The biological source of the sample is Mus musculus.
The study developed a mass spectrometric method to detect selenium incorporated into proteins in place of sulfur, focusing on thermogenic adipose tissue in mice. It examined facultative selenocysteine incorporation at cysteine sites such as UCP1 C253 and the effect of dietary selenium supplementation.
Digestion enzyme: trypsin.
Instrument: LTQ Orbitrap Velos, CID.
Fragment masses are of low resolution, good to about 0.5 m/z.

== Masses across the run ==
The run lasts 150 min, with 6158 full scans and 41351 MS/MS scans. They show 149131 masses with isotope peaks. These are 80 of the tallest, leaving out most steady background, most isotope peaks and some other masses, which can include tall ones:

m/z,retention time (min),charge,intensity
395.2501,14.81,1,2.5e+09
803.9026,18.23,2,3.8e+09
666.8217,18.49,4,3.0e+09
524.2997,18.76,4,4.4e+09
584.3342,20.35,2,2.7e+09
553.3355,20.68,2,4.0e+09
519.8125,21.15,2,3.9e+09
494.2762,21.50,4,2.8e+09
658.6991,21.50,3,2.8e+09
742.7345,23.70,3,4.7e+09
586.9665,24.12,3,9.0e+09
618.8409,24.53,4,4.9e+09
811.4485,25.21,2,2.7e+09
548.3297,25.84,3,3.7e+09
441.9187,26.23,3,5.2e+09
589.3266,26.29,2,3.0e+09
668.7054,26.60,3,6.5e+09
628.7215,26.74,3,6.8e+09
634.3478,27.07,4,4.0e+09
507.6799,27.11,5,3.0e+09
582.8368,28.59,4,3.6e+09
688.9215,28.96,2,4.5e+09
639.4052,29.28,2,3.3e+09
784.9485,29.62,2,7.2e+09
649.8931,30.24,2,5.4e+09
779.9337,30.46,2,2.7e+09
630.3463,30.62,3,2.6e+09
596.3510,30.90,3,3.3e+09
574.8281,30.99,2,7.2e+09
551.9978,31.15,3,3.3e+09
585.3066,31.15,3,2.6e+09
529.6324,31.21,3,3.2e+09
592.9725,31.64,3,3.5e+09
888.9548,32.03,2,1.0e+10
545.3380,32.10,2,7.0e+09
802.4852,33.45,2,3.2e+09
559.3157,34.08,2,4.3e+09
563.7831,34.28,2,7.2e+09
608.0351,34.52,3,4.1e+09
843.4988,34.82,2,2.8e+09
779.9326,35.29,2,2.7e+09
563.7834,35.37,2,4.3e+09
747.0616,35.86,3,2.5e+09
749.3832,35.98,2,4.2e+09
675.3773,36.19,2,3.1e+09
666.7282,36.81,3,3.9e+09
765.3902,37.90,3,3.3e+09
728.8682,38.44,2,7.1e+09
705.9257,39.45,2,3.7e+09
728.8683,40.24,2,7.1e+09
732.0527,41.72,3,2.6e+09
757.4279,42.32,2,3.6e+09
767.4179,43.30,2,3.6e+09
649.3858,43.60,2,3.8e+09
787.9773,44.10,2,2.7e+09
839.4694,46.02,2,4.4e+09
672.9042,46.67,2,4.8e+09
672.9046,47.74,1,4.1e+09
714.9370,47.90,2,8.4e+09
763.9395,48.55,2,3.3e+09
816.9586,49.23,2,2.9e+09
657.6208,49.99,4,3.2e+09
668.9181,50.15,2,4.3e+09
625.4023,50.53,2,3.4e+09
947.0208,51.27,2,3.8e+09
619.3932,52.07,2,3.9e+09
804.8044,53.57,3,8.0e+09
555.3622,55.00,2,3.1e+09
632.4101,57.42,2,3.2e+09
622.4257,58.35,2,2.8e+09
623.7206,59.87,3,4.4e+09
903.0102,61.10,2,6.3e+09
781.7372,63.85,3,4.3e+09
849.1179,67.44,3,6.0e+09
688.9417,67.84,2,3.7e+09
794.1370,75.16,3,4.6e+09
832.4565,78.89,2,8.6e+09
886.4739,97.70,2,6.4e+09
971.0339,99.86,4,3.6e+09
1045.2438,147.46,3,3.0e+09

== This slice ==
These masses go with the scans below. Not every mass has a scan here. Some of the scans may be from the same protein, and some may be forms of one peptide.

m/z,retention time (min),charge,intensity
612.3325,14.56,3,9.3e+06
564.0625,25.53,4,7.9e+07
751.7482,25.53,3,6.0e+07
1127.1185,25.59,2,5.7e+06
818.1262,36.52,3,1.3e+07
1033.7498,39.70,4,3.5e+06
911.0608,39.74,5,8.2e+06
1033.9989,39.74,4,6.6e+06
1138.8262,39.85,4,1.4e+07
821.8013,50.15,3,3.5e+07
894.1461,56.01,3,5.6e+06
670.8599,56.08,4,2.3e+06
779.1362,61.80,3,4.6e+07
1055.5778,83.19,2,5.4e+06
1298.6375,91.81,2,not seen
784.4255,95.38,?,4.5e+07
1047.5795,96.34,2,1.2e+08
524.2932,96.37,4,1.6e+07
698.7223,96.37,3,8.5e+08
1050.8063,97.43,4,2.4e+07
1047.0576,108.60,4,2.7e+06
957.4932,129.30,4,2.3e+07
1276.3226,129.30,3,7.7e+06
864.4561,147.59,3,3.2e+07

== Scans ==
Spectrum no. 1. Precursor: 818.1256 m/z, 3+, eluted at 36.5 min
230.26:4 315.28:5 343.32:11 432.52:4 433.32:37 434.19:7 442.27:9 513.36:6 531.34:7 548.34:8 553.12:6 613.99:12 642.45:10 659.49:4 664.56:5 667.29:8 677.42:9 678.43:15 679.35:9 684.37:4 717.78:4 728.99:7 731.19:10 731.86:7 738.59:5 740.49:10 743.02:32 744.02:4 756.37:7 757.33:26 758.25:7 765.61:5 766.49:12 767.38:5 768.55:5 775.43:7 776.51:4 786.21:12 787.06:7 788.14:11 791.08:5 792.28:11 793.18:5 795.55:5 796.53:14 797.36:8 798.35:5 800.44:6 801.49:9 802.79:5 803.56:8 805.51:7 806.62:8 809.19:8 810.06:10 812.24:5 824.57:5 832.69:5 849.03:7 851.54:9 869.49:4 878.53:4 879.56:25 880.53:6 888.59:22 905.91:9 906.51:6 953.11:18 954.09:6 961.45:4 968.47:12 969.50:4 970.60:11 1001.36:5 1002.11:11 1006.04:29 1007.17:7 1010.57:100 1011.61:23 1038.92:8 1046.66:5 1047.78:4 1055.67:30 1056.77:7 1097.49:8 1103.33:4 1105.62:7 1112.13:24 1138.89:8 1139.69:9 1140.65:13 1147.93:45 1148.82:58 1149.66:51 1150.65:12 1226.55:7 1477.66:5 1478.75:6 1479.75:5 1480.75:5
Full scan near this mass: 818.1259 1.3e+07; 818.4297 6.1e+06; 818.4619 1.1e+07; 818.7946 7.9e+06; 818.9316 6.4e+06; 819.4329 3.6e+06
Leading candidate: [+229.1629]-LVAENLK[+229.1629]EEYQEDGK[+229.1629], probability 0.99
Fragment assignments:
433.32  y2
548.34  y3
677.42  y4
805.51  y5
968.47  y6
1097.49  y7
1226.55  y8
792.28  y9++
849.03  y10++
905.91  y11++
970.60  y12++
1006.04  y13++
1055.67  y14++
343.32  b1
442.27  b2
513.36  b3
642.45  b4
756.37  b5
869.49  b6
678.43  b8++
743.02  b9++
824.57  b10++
888.59  b11++
953.11  b12++
1010.57  b13++
531.34  y3-NH3
851.54  b6-H2O
879.56  b11-H2O++
315.28  a1
613.99  y8++ or b7++
434.19  y2 isotope
969.50  y6 isotope

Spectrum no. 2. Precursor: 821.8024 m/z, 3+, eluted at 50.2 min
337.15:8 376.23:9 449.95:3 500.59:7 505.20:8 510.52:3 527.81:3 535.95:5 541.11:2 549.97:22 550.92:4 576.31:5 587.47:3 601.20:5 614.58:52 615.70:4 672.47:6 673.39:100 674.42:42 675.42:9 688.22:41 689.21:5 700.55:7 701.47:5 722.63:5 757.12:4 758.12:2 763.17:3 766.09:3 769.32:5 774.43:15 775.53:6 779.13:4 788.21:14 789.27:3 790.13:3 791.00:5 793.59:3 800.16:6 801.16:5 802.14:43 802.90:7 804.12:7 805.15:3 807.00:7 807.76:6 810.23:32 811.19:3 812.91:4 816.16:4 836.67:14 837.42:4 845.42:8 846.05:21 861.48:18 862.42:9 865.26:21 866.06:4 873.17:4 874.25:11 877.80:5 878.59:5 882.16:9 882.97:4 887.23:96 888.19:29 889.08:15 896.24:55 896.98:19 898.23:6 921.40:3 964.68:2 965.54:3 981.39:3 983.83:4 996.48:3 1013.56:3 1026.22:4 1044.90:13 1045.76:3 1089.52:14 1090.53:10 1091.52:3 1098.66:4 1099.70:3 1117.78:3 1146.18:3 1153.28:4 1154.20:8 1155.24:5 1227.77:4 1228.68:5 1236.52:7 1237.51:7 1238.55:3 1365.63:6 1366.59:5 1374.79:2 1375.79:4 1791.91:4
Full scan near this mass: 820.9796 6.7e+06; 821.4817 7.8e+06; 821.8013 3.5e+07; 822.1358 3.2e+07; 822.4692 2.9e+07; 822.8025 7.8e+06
Leading candidate: [+229.1629]-K[+229.1629]IPTTVEFC[+125.0477]STPAEK[+229.1629], probability 0.99
Fragment assignments:
376.23  y1
576.31  y3
673.39  y4
337.15  y4++
774.43  y5
861.48  y6
1089.52  y7
1236.52  y8
1365.63  y9
882.16  y13++
587.47  b1
700.55  b2
1098.66  b6
549.97  b6++
1227.77  b7
614.58  b7++
1374.79  b8
688.22  b8++
802.14  b9++
845.42  b10++
896.24  b11++
1044.90  b14++
836.67  b10-H2O++
887.23  b11-H2O++
672.47  a2
674.42  y4 isotope
775.53  y5 isotope
862.42  y6 isotope
1090.53  y7 isotope
1099.70  b6 isotope
1237.51  y8 isotope
1366.59  y9 isotope

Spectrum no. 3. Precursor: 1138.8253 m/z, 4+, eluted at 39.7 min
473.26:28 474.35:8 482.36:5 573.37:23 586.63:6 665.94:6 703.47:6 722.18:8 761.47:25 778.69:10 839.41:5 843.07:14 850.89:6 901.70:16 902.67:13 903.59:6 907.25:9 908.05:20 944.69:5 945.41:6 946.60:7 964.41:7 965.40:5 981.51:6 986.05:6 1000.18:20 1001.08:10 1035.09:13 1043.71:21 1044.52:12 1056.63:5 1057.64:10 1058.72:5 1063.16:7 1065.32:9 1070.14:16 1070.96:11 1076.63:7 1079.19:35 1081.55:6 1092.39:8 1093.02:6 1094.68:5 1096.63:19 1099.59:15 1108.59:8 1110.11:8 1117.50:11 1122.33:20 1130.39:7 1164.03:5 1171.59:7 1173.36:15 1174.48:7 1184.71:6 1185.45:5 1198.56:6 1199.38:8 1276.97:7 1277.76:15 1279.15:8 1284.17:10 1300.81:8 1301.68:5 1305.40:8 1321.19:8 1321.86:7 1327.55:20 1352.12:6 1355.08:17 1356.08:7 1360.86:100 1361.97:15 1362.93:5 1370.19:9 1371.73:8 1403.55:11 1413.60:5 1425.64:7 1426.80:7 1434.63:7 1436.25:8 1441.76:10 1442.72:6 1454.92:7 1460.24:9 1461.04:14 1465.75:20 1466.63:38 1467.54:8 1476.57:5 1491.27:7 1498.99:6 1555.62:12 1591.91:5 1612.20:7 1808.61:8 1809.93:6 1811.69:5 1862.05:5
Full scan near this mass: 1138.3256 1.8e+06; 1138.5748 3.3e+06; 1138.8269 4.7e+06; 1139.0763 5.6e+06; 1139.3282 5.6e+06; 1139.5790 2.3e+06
Leading candidate: [+229.1629]-DLDENEVERPEEENASAN[+0.9840]PPSGIEEEAAENGVAK[+229.1629]PK[+229.1629], probability 0.30; [+229.1629]-DLDENEVERPEEENASANPPSGIEEEAAENGVAK[+229.1629]PK[+229.1629] with an M+1 precursor, probability 0.20; [+229.1629]-DLDENEVERPEEENASANPPSGIEEEAAEN[+0.9840]GVAK[+229.1629]PK[+229.1629], probability 0.05
Fragment assignments, assuming the first:
473.26  y2
901.70  y4
1057.64  y6
1171.59  y7
1300.81  y8
1371.73  y9
850.89  y12++
1198.56  y19++
1277.76  y21++
1370.19  y23++
1434.63  y24++
1612.20  y27++
1327.55  y33+++
1403.55  y35+++
573.37  b3
945.41  b6
1173.36  b8
778.69  b11++
843.07  b12++
907.25  b13++
964.41  b14++
1043.71  b16++
1079.19  b17++
1276.97  b21++
1305.40  b22++
1491.27  b25++
1862.05  b33++
1360.86  b34+++
1000.18  b15++ or y25+++
1555.62  b11 or b26++
474.35  y2 isotope
1058.72  y6 isotope
1174.48  b8 isotope
1301.68  y8 isotope

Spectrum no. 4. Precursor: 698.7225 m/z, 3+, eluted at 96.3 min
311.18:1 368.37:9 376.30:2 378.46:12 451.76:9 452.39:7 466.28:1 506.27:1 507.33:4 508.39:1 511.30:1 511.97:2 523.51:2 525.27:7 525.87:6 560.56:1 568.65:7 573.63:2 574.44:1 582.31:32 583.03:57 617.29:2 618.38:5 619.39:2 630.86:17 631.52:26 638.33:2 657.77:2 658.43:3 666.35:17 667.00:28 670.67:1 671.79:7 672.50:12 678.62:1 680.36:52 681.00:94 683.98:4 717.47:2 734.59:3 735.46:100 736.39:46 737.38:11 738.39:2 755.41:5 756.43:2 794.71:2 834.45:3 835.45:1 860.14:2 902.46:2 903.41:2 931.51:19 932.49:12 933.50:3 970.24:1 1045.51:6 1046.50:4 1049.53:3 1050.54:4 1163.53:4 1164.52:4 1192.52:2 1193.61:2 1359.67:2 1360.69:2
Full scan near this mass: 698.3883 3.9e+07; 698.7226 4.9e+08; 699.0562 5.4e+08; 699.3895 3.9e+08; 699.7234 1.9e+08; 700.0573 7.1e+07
Leading candidate: [+229.1629]-FAGLHFFNPVPMMK[+229.1629], probability 0.99
Fragment assignments:
376.30  y1
507.33  y2
638.33  y3
735.46  y4
368.37  y4++
834.45  y5
931.51  y6
1045.51  y7
1192.52  y8
618.38  b4
755.41  b5
378.46  b5++
902.46  b6
451.76  b6++
1049.53  b7
525.27  b7++
1163.53  b8
582.31  b8++
630.86  b9++
1359.67  b10
680.36  b10++
508.39  y2 isotope
619.39  b4 isotope
736.39  y4 isotope
756.43  b5 isotope
835.45  y5 isotope
932.49  y6 isotope
1046.50  y7 isotope

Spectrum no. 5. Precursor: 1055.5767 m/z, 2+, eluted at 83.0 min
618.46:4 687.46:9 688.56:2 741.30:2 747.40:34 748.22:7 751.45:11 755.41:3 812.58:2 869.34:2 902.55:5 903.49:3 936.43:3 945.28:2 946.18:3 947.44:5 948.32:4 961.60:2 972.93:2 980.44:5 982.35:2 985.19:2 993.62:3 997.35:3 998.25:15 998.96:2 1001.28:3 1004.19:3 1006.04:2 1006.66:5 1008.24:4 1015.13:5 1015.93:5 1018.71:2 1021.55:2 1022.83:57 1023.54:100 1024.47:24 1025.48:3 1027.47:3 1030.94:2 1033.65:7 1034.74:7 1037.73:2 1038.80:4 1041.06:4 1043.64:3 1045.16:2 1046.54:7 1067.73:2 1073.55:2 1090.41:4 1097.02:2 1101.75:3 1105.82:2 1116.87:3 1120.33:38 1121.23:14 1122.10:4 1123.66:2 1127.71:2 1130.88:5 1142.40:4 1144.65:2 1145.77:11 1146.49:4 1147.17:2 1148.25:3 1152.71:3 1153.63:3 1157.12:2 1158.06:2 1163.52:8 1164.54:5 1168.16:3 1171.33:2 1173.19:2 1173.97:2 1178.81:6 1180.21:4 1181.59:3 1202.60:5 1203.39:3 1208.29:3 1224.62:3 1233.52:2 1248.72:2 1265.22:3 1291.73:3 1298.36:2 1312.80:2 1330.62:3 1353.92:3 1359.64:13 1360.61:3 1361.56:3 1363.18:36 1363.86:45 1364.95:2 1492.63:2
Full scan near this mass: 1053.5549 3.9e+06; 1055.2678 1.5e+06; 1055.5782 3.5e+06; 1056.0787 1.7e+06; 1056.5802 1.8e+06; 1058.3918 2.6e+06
Relative to scan 4, this peptide measures about 15.99 Da heavier. Recurring here: scan 4's b5, b8 and b10. Shifted by that mass: that scan's y4 to 751.45, y6 to 947.44.
Leading candidate: [+229.1629]-FAGLHFFNPVPM[+15.9949]MK[+229.1629], probability 0.55; [+229.1629]-FAGLHFFNPVPMM[+15.9949]K[+229.1629], probability 0.35
Too few site-determining ions to place the modification firmly.
Fragment assignments, assuming the first:
751.45  y4
947.44  y6
1492.63  y10
755.41  b5
1163.52  b8
1359.64  b10
1146.49  b8-NH3
948.32  y6 isotope
1164.54  b8 isotope
1360.61  b10 isotope

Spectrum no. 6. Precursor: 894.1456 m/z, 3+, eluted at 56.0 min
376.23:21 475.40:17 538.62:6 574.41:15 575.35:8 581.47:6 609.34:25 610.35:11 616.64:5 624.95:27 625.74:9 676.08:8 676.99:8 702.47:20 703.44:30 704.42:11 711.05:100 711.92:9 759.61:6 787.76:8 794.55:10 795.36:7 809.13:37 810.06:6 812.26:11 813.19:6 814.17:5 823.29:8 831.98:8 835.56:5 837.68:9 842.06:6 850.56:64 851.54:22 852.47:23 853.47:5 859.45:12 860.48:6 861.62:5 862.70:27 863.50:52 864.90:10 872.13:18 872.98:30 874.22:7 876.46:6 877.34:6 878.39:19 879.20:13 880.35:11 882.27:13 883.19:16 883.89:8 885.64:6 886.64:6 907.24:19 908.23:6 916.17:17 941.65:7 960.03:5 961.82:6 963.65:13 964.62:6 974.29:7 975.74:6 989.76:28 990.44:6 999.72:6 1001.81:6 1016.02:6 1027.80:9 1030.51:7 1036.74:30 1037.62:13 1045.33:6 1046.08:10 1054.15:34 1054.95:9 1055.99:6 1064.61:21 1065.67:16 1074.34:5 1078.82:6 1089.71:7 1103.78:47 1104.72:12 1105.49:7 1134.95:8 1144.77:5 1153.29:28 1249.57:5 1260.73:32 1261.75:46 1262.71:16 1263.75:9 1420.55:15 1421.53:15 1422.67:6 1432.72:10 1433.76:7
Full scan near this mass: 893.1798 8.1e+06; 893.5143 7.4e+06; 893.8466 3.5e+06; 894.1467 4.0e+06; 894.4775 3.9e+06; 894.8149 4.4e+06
Leading candidate: [+229.1629]-ANGHPQQNGDGDPVTLFEVVK[+229.1629], probability 0.99
Fragment assignments:
376.23  y1
475.40  y2
574.41  y3
703.44  y4
850.56  y5
963.65  y6
1064.61  y7
1260.73  y9
1432.72  y11
1036.74  y17++
609.34  b4
624.95  b10++
1420.55  b12
711.05  b12++
809.13  b14++
859.45  b15++
916.17  b16++
989.76  b17++
1054.15  b18++
1103.78  b19++
1153.29  b20++
610.35  b4 isotope
704.42  y4 isotope
851.54  y5 isotope
964.62  y6 isotope
1065.67  y7 isotope
1421.53  b12 isotope
1433.76  y11 isotope

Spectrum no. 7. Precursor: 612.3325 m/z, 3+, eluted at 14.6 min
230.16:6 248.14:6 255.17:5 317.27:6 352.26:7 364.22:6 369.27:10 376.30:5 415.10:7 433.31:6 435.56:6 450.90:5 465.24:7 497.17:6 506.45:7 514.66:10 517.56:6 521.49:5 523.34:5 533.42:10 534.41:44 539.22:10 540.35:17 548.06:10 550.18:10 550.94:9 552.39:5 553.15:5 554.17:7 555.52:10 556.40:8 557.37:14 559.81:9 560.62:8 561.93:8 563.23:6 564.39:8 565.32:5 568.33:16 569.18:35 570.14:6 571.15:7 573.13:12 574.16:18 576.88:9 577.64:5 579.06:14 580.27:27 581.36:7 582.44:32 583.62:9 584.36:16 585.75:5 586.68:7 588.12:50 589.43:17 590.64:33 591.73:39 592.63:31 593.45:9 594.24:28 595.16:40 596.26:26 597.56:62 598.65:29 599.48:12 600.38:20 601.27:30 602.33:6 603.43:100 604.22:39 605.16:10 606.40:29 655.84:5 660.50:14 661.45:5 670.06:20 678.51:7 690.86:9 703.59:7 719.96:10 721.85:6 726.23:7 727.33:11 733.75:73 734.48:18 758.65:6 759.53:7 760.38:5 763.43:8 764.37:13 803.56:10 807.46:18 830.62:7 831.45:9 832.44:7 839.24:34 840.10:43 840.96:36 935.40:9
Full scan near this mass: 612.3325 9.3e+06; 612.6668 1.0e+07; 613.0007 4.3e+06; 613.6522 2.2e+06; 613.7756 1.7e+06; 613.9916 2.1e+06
Leading candidate: [+229.1629]-STRPTQQFYQPPR, probability 0.99
Fragment assignments:
369.27  y3
497.17  y4
660.50  y5
807.46  y6
935.40  y7
317.27  b1
450.90  b6++
514.66  b7++
588.12  b8++
670.06  b9++
733.75  b10++
557.37  b3-NH3
606.40  parent-H2O+++
661.45  y5 isotope

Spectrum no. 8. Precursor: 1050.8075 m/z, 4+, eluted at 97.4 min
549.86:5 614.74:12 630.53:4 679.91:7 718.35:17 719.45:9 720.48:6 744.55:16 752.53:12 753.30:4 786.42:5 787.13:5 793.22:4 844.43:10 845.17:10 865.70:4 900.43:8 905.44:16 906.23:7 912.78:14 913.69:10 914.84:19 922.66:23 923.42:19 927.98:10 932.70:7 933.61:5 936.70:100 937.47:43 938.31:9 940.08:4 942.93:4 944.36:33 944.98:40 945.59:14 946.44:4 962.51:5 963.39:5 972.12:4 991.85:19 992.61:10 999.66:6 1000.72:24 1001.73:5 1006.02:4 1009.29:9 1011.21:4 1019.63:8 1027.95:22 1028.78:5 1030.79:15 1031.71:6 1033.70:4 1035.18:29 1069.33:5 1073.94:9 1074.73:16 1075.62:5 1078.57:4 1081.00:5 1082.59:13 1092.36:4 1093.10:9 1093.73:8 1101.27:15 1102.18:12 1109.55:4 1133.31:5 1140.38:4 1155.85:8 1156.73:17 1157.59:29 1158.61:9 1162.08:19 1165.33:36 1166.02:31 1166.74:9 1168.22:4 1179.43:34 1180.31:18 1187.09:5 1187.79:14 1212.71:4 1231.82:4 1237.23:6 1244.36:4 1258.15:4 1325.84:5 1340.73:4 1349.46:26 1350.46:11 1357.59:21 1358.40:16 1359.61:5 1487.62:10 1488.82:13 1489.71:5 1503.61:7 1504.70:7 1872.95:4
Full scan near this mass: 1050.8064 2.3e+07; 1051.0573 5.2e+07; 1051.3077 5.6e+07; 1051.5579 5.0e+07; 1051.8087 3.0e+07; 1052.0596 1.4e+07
Leading candidate: [+229.1629]-FILDGWHEMEPENPLFQPSPSM[+15.9949]NNLVAQK[+229.1629]K[+229.1629], probability 0.55; [+229.1629]-FILDGWHEM[+15.9949]EPENPLFQPSPSMNNLVAQK[+229.1629]K[+229.1629], probability 0.40
Too few site-determining ions to place the modification firmly.
Fragment assignments, assuming the first:
932.70  y4
944.98  y13++
1082.59  y15++
1187.09  y17++
1244.36  y18++
1357.59  y20++
1035.18  y23+++
718.35  b4
549.86  b7++
679.91  b9++
744.55  b10++
1019.63  b15++
1093.10  b16++
1340.73  b9-H2O
905.44  y20+++ or b13-H2O++
1487.62  b10 or y22++
719.45  b4 isotope
933.61  y4 isotope

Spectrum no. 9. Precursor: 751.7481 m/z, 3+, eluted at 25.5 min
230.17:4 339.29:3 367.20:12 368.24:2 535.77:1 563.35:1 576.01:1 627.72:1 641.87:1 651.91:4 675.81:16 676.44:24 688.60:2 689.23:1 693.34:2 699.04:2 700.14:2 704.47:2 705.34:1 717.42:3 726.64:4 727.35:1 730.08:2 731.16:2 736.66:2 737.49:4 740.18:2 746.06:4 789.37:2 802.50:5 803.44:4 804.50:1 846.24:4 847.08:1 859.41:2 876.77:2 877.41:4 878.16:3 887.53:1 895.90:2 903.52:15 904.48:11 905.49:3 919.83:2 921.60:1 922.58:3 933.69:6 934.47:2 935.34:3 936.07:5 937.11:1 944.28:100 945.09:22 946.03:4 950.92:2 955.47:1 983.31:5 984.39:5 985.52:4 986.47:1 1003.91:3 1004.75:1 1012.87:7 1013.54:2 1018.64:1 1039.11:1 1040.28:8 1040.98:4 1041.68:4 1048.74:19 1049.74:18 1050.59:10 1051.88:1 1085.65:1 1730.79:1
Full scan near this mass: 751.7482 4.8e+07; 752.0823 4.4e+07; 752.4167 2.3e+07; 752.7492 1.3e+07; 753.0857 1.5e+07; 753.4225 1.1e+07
Leading candidate: [+229.1629]-HPVSC[+125.0477]K[+229.1629]DTPGFIVNR, probability 0.99
Fragment assignments:
903.52  y8
846.24  y12++
944.28  y14++
367.20  b1
675.81  b7++
726.64  b8++
933.69  b12++
983.31  b13++
1040.28  b14++
717.42  b8-H2O++
339.29  a1
746.06  parent-H2O+++
368.24  b1 isotope
904.48  y8 isotope

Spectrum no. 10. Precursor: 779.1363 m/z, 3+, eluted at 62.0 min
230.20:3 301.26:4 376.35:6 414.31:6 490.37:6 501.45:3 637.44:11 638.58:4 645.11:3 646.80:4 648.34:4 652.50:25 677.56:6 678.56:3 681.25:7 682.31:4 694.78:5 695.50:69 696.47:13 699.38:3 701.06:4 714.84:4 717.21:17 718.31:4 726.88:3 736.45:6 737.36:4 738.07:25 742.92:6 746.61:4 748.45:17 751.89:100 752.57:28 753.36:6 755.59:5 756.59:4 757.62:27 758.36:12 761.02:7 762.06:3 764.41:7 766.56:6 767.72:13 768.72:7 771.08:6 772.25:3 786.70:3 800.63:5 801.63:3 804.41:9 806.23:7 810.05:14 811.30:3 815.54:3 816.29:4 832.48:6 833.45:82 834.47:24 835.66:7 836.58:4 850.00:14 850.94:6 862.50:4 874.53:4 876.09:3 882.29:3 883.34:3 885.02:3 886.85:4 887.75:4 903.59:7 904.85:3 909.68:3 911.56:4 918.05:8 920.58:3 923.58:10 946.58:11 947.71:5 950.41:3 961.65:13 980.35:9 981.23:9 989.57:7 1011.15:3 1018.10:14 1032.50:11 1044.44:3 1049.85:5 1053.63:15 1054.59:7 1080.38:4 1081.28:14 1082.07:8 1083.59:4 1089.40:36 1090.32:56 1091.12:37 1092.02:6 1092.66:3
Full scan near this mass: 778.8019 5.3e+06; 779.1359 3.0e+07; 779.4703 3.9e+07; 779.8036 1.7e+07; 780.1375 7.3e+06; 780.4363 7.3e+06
Leading candidate: [+229.1629]-ALSSESVEK[+229.1629]LPVFNK[+229.1629], probability 0.99
Fragment assignments:
490.37  y2
637.44  y3
736.45  y4
833.45  y5
946.58  y6
652.50  y7++
717.21  y8++
810.05  y10++
874.53  y11++
918.05  y12++
961.65  y13++
1018.10  y14++
301.26  b1
414.31  b2
804.41  b6
1032.50  b8
695.50  b9++
751.89  b10++
850.00  b12++
923.58  b13++
980.35  b14++
757.62  y9-H2O++
699.38  b5-H2O
638.58  y3 isotope
737.36  y4 isotope
834.47  y5 isotope
947.71  y6 isotope

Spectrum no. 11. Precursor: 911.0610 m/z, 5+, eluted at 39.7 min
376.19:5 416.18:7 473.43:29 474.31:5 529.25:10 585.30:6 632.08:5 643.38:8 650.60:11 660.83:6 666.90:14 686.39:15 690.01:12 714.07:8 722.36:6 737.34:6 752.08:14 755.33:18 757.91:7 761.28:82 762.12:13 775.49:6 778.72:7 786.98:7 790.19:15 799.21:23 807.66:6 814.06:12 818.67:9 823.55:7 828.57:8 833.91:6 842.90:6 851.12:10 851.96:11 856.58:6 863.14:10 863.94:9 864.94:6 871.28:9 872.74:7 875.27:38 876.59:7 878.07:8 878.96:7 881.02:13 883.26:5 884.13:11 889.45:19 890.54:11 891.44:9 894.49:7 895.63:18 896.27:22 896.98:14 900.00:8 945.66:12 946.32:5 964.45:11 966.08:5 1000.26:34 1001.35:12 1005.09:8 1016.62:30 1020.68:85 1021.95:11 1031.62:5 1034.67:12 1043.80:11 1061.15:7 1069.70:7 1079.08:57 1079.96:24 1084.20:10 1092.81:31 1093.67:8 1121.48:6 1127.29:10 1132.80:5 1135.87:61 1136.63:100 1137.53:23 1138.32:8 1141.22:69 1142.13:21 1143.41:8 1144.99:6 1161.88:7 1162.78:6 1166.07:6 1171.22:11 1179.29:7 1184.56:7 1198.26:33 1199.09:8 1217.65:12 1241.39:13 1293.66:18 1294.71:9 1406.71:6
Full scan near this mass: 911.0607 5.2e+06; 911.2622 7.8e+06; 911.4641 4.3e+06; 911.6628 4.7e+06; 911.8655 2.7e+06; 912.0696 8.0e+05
Leading candidate: [+229.1629]-DLDENEVERPEEENASANPPSGIEEEAAENGVAK[+229.1629]PK[+229.1629], probability 0.99
Fragment assignments:
376.19  y1
473.43  y2
686.39  y9++
851.12  y12++
1092.81  y17++
1141.22  y18++
761.28  y18+++
1198.26  y19++
851.96  y21+++
714.07  b10++
842.90  b12++
964.45  b14++
1000.26  b15++
1079.08  b17++
1135.87  b18++
1184.56  b19++
1127.29  b18-H2O++ or y28+++
474.31  y2 isotope

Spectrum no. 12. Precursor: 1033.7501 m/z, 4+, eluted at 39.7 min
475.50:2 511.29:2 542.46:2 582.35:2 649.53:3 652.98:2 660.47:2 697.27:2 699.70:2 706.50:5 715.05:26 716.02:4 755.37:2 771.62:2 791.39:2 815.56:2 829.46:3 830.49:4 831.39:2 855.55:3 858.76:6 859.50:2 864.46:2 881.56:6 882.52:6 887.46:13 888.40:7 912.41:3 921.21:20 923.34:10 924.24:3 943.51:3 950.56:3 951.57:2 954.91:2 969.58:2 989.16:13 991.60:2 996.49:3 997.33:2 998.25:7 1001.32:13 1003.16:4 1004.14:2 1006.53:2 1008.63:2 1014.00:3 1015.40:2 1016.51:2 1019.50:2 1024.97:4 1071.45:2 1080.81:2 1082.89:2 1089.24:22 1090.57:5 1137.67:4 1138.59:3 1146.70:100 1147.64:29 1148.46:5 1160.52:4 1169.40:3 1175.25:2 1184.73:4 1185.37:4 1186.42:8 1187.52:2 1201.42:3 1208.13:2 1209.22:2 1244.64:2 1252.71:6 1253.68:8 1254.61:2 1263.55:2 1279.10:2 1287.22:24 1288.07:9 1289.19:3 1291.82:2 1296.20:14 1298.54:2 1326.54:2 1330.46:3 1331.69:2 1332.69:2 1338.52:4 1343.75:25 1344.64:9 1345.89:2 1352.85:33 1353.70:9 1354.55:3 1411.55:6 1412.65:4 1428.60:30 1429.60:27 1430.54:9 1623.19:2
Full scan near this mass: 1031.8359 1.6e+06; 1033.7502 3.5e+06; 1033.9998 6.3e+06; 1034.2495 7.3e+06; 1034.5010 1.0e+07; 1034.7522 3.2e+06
Leading candidate: [+229.1629]-DFTK[+229.1629]PQQC[+125.0477]GAGEMAEDPDSIPSTQQPHAAHNQL, probability 0.99
Fragment assignments:
887.46  y8
1244.64  y11
1428.60  y13
715.05  y13++
921.21  y17++
950.56  b4
923.34  b12++
989.16  b13++
1089.24  b15++
1146.70  b16++
1252.71  b18++
1296.20  b19++
1352.85  b20++
1253.68  b30+++
1287.22  b19-H2O++
1343.75  b20-H2O++
1186.42  b17-H2O++ or b17-NH3++
888.40  y8 isotope
951.57  b4 isotope
1429.60  y13 isotope

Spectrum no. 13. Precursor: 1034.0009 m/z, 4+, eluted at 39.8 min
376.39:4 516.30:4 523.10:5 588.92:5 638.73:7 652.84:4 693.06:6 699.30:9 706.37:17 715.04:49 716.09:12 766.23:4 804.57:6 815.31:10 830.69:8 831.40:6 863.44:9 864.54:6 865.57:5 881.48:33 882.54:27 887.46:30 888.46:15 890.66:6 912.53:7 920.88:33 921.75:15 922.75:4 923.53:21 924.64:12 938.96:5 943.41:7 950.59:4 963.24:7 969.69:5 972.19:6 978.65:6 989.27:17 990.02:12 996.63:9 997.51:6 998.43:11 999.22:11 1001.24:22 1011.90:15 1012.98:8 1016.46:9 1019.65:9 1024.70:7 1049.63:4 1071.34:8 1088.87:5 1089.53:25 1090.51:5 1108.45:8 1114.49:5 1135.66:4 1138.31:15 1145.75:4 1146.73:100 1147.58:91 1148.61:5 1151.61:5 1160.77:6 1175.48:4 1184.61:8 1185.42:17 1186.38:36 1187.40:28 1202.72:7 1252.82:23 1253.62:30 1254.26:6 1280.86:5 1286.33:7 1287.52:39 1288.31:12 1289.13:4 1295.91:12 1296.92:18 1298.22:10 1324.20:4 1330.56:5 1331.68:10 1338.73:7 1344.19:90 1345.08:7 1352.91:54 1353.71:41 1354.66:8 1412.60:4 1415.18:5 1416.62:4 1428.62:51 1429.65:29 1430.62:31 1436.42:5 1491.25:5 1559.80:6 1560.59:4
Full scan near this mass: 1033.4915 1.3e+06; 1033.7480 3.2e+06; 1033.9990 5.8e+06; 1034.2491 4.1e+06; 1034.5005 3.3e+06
Leading candidate: [+229.1629]-DFTK[+229.1629]PQQC[+125.0477]GAGEMAEDPDSIPSTQQPHAAHNQL with an M+1 precursor, probability 0.95
Fragment assignments:
887.46  y8
1331.68  y12
1428.62  y13
715.04  y13++
920.88  y17++
978.65  y18++
1415.18  y26++
950.59  b4
923.53  b12++
989.27  b13++
1146.73  b16++
1252.82  b18++
1295.91  b19++
1352.91  b20++
1184.61  b28+++
1253.62  b30+++
998.43  y9-NH3
863.44  y16-H2O++
1019.65  a5
888.46  y8 isotope
1429.65  y13 isotope

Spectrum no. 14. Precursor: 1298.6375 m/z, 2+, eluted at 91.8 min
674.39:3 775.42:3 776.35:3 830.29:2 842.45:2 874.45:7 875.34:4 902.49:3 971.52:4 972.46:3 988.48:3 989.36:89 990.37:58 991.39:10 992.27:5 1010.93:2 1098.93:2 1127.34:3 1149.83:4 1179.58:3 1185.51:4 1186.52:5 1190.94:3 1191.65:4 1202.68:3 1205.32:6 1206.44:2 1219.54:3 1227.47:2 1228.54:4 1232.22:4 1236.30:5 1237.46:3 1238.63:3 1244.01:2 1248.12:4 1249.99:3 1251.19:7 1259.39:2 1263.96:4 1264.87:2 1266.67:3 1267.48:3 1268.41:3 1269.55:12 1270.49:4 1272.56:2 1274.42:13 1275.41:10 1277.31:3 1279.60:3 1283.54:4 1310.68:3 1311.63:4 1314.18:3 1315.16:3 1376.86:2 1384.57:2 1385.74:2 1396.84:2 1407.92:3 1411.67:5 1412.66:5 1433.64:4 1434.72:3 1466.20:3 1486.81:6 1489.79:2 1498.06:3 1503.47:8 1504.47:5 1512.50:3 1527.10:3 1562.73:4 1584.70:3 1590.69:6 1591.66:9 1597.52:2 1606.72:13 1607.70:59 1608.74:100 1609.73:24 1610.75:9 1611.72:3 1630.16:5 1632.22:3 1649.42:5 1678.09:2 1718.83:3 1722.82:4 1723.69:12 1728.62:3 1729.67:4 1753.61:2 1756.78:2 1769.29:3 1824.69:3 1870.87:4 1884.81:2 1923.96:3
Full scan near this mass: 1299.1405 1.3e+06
Leading candidate: [+229.1629]-DTC[+125.0477]TVDPVTNQNLQYFLDR, probability 0.90
Fragment assignments:
1310.68  y10
1411.67  y11
1607.70  y13
1722.82  y14
674.39  b3
775.42  b4
874.45  b5
989.36  b6
1185.51  b8
1179.58  y9-NH3
971.52  b6-H2O
1269.55  b9-NH3
875.34  b5 isotope
990.37  b6 isotope
1270.49  b9-NH3 isotope
1412.66  y11 isotope

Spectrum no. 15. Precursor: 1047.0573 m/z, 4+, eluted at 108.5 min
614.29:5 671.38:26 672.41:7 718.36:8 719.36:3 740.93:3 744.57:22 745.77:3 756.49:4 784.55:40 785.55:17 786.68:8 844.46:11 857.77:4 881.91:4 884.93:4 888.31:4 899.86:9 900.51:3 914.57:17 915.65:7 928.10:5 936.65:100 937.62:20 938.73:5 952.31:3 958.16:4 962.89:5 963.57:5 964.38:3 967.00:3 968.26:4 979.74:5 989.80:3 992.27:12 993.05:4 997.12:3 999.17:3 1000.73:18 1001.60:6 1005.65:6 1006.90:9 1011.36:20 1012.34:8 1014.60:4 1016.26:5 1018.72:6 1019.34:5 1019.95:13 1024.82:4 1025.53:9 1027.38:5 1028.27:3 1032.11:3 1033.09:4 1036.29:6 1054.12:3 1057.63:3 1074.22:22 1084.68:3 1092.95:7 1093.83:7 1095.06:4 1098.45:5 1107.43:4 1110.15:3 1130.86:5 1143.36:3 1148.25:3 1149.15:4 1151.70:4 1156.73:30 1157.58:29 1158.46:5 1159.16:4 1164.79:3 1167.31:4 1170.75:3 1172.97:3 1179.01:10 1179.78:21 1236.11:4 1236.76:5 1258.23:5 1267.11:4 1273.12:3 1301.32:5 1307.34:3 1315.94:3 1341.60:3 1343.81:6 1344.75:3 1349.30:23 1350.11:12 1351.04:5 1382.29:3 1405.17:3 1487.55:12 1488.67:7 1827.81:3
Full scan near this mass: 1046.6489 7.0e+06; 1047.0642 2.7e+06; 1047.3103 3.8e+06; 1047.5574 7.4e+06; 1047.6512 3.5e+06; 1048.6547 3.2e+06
Leading candidate: [+229.1629]-FILDGWHEMEPENPLFQPSPSMNNLVAQK[+229.1629]K[+229.1629] with an M+1 precursor, probability 0.85
Fragment assignments:
936.65  y13++
1000.73  y14++
1074.22  y15++
1179.01  y17++
1349.30  y20++
899.86  y20+++
718.36  b4
1098.45  b7
1487.55  b10
744.57  b10++
1827.81  b13
1019.95  b15++
844.46  y11++ or y3-NH3
914.57  b13++ or y4-H2O
1156.73  y26+++ or b17++
719.36  b4 isotope
1488.67  b10 isotope

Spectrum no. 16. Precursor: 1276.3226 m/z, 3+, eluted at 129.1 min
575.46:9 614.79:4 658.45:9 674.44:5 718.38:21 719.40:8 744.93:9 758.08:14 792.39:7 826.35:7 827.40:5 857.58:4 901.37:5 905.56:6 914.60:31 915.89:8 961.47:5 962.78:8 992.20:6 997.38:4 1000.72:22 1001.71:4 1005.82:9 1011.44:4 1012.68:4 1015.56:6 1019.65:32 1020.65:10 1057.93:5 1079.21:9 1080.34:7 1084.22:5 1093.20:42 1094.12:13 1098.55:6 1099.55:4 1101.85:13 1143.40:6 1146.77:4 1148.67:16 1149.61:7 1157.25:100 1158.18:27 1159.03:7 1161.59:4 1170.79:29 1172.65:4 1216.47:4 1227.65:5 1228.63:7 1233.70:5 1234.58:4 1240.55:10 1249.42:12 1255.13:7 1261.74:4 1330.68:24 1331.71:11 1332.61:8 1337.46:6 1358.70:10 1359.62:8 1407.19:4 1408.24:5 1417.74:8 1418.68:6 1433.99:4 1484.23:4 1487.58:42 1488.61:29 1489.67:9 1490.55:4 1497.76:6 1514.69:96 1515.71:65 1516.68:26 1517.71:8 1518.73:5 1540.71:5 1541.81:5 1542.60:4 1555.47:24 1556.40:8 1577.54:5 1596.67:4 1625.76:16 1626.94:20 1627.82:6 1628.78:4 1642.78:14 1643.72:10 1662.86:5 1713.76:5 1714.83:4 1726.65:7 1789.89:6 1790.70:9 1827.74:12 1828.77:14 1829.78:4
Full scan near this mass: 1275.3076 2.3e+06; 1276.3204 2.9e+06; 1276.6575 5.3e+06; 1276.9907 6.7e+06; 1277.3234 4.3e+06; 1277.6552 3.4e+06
Leading candidate: [+229.1629]-FILDGWHEMEPENPLFQPSPSMNNLVAQK[+229.1629], probability 0.99
Fragment assignments:
674.44  y4
1015.56  y7
1233.70  y9
1330.68  y10
1417.74  y11
1514.69  y12
758.08  y12++
1642.78  y13
1789.89  y14
1000.72  y16++
1170.79  y19++
1555.47  y25++
718.38  b4
961.47  b6
1098.55  b7
1227.65  b8
1358.70  b9
1487.58  b10
1713.76  b12
1827.74  b13
914.60  b13++
962.78  b14++
1019.65  b15++
1093.20  b16++
1157.25  b17++
1249.42  b19++
1626.94  b26++
1625.76  y13-NH3
575.46  y3 or a3
1240.55  b19-NH3++ or b19-H2O++
719.40  b4 isotope
1099.55  b7 isotope
1234.58  y9 isotope
1331.71  y10 isotope
1359.62  b9 isotope
1418.68  y11 isotope
1488.61  b10 isotope
1515.71  y12 isotope
1643.72  y13 isotope
1714.83  b12 isotope
1790.70  y14 isotope
1828.77  b13 isotope

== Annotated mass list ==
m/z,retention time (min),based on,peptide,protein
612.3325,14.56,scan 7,[+229.1629]-STRPTQQFYQPPR,Tdrd3
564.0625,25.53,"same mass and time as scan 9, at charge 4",[+229.1629]-HPVSC[+125.0477]K[+229.1629]DTPGFIVNR,Hadh
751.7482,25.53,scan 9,[+229.1629]-HPVSC[+125.0477]K[+229.1629]DTPGFIVNR,Hadh
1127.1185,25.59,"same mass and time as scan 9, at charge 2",[+229.1629]-HPVSC[+125.0477]K[+229.1629]DTPGFIVNR,Hadh
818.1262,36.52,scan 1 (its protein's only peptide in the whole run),[+229.1629]-LVAENLK[+229.1629]EEYQEDGK[+229.1629],Ano10 (rests on one peptide)
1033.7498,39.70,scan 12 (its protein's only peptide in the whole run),[+229.1629]-DFTK[+229.1629]PQQC[+125.0477]GAGEMAEDPDSIPSTQQPHAAHNQL,Samhd1 (or a close relative) (rests on one peptide)
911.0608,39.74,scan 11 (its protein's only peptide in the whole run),[+229.1629]-DLDENEVERPEEENASANPPSGIEEEAAENGVAK[+229.1629]PK[+229.1629],Fip1l1 (rests on one peptide)
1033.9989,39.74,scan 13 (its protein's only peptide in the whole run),[+229.1629]-DFTK[+229.1629]PQQC[+125.0477]GAGEMAEDPDSIPSTQQPHAAHNQL with an M+1 precursor,Samhd1 (or a close relative) (rests on one peptide)
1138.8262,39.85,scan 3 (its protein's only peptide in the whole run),[+229.1629]-DLDENEVERPEEENASAN[+0.9840]PPSGIEEEAAENGVAK[+229.1629]PK[+229.1629] (only a guess),"Fip1l1, if the peptide is right (rests on one peptide)"
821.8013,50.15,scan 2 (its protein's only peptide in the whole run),[+229.1629]-K[+229.1629]IPTTVEFC[+125.0477]STPAEK[+229.1629],Blzf1 (rests on one peptide)
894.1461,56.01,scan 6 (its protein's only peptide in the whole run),[+229.1629]-ANGHPQQNGDGDPVTLFEVVK[+229.1629],Stag1 (rests on one peptide)
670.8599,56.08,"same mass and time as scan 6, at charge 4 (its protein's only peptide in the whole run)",[+229.1629]-ANGHPQQNGDGDPVTLFEVVK[+229.1629],Stag1 (rests on one peptide)
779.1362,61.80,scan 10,[+229.1629]-ALSSESVEK[+229.1629]LPVFNK[+229.1629],Pdk4
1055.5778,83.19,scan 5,[+229.1629]-FAGLHFFNPVPM[+15.9949]MK[+229.1629] (site uncertain),Hadh
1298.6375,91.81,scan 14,[+229.1629]-DTC[+125.0477]TVDPVTNQNLQYFLDR,Pdk4
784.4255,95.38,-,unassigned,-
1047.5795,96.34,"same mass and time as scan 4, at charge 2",[+229.1629]-FAGLHFFNPVPMMK[+229.1629],Hadh
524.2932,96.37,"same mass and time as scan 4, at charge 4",[+229.1629]-FAGLHFFNPVPMMK[+229.1629],Hadh
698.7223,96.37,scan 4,[+229.1629]-FAGLHFFNPVPMMK[+229.1629],Hadh
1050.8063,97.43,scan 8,[+229.1629]-FILDGWHEMEPENPLFQPSPSM[+15.9949]NNLVAQK[+229.1629]K[+229.1629] (site uncertain),Hadh
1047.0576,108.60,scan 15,[+229.1629]-FILDGWHEMEPENPLFQPSPSMNNLVAQK[+229.1629]K[+229.1629] with an M+1 precursor,Hadh
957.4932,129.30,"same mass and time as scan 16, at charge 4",[+229.1629]-FILDGWHEMEPENPLFQPSPSMNNLVAQK[+229.1629],Hadh
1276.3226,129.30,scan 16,[+229.1629]-FILDGWHEMEPENPLFQPSPSMNNLVAQK[+229.1629],Hadh
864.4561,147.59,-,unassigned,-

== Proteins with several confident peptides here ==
- Scans 4, 5, 8, 9, 15 and 16: 4 peptides of Hydroxyacyl-coenzyme A dehydrogenase, mitochondrial (Hadh, Q61425). These scans cover residues 166-179, 207-221 and 272-301 of its 314 residues.
- Scans 10 and 14: 2 peptides of [Pyruvate dehydrogenase (acetyl-transferring)] kinase isozyme 4, mitochondrial (Pdk4, O70571). These scans cover residues 143-161 and 366-380 of its 412 residues.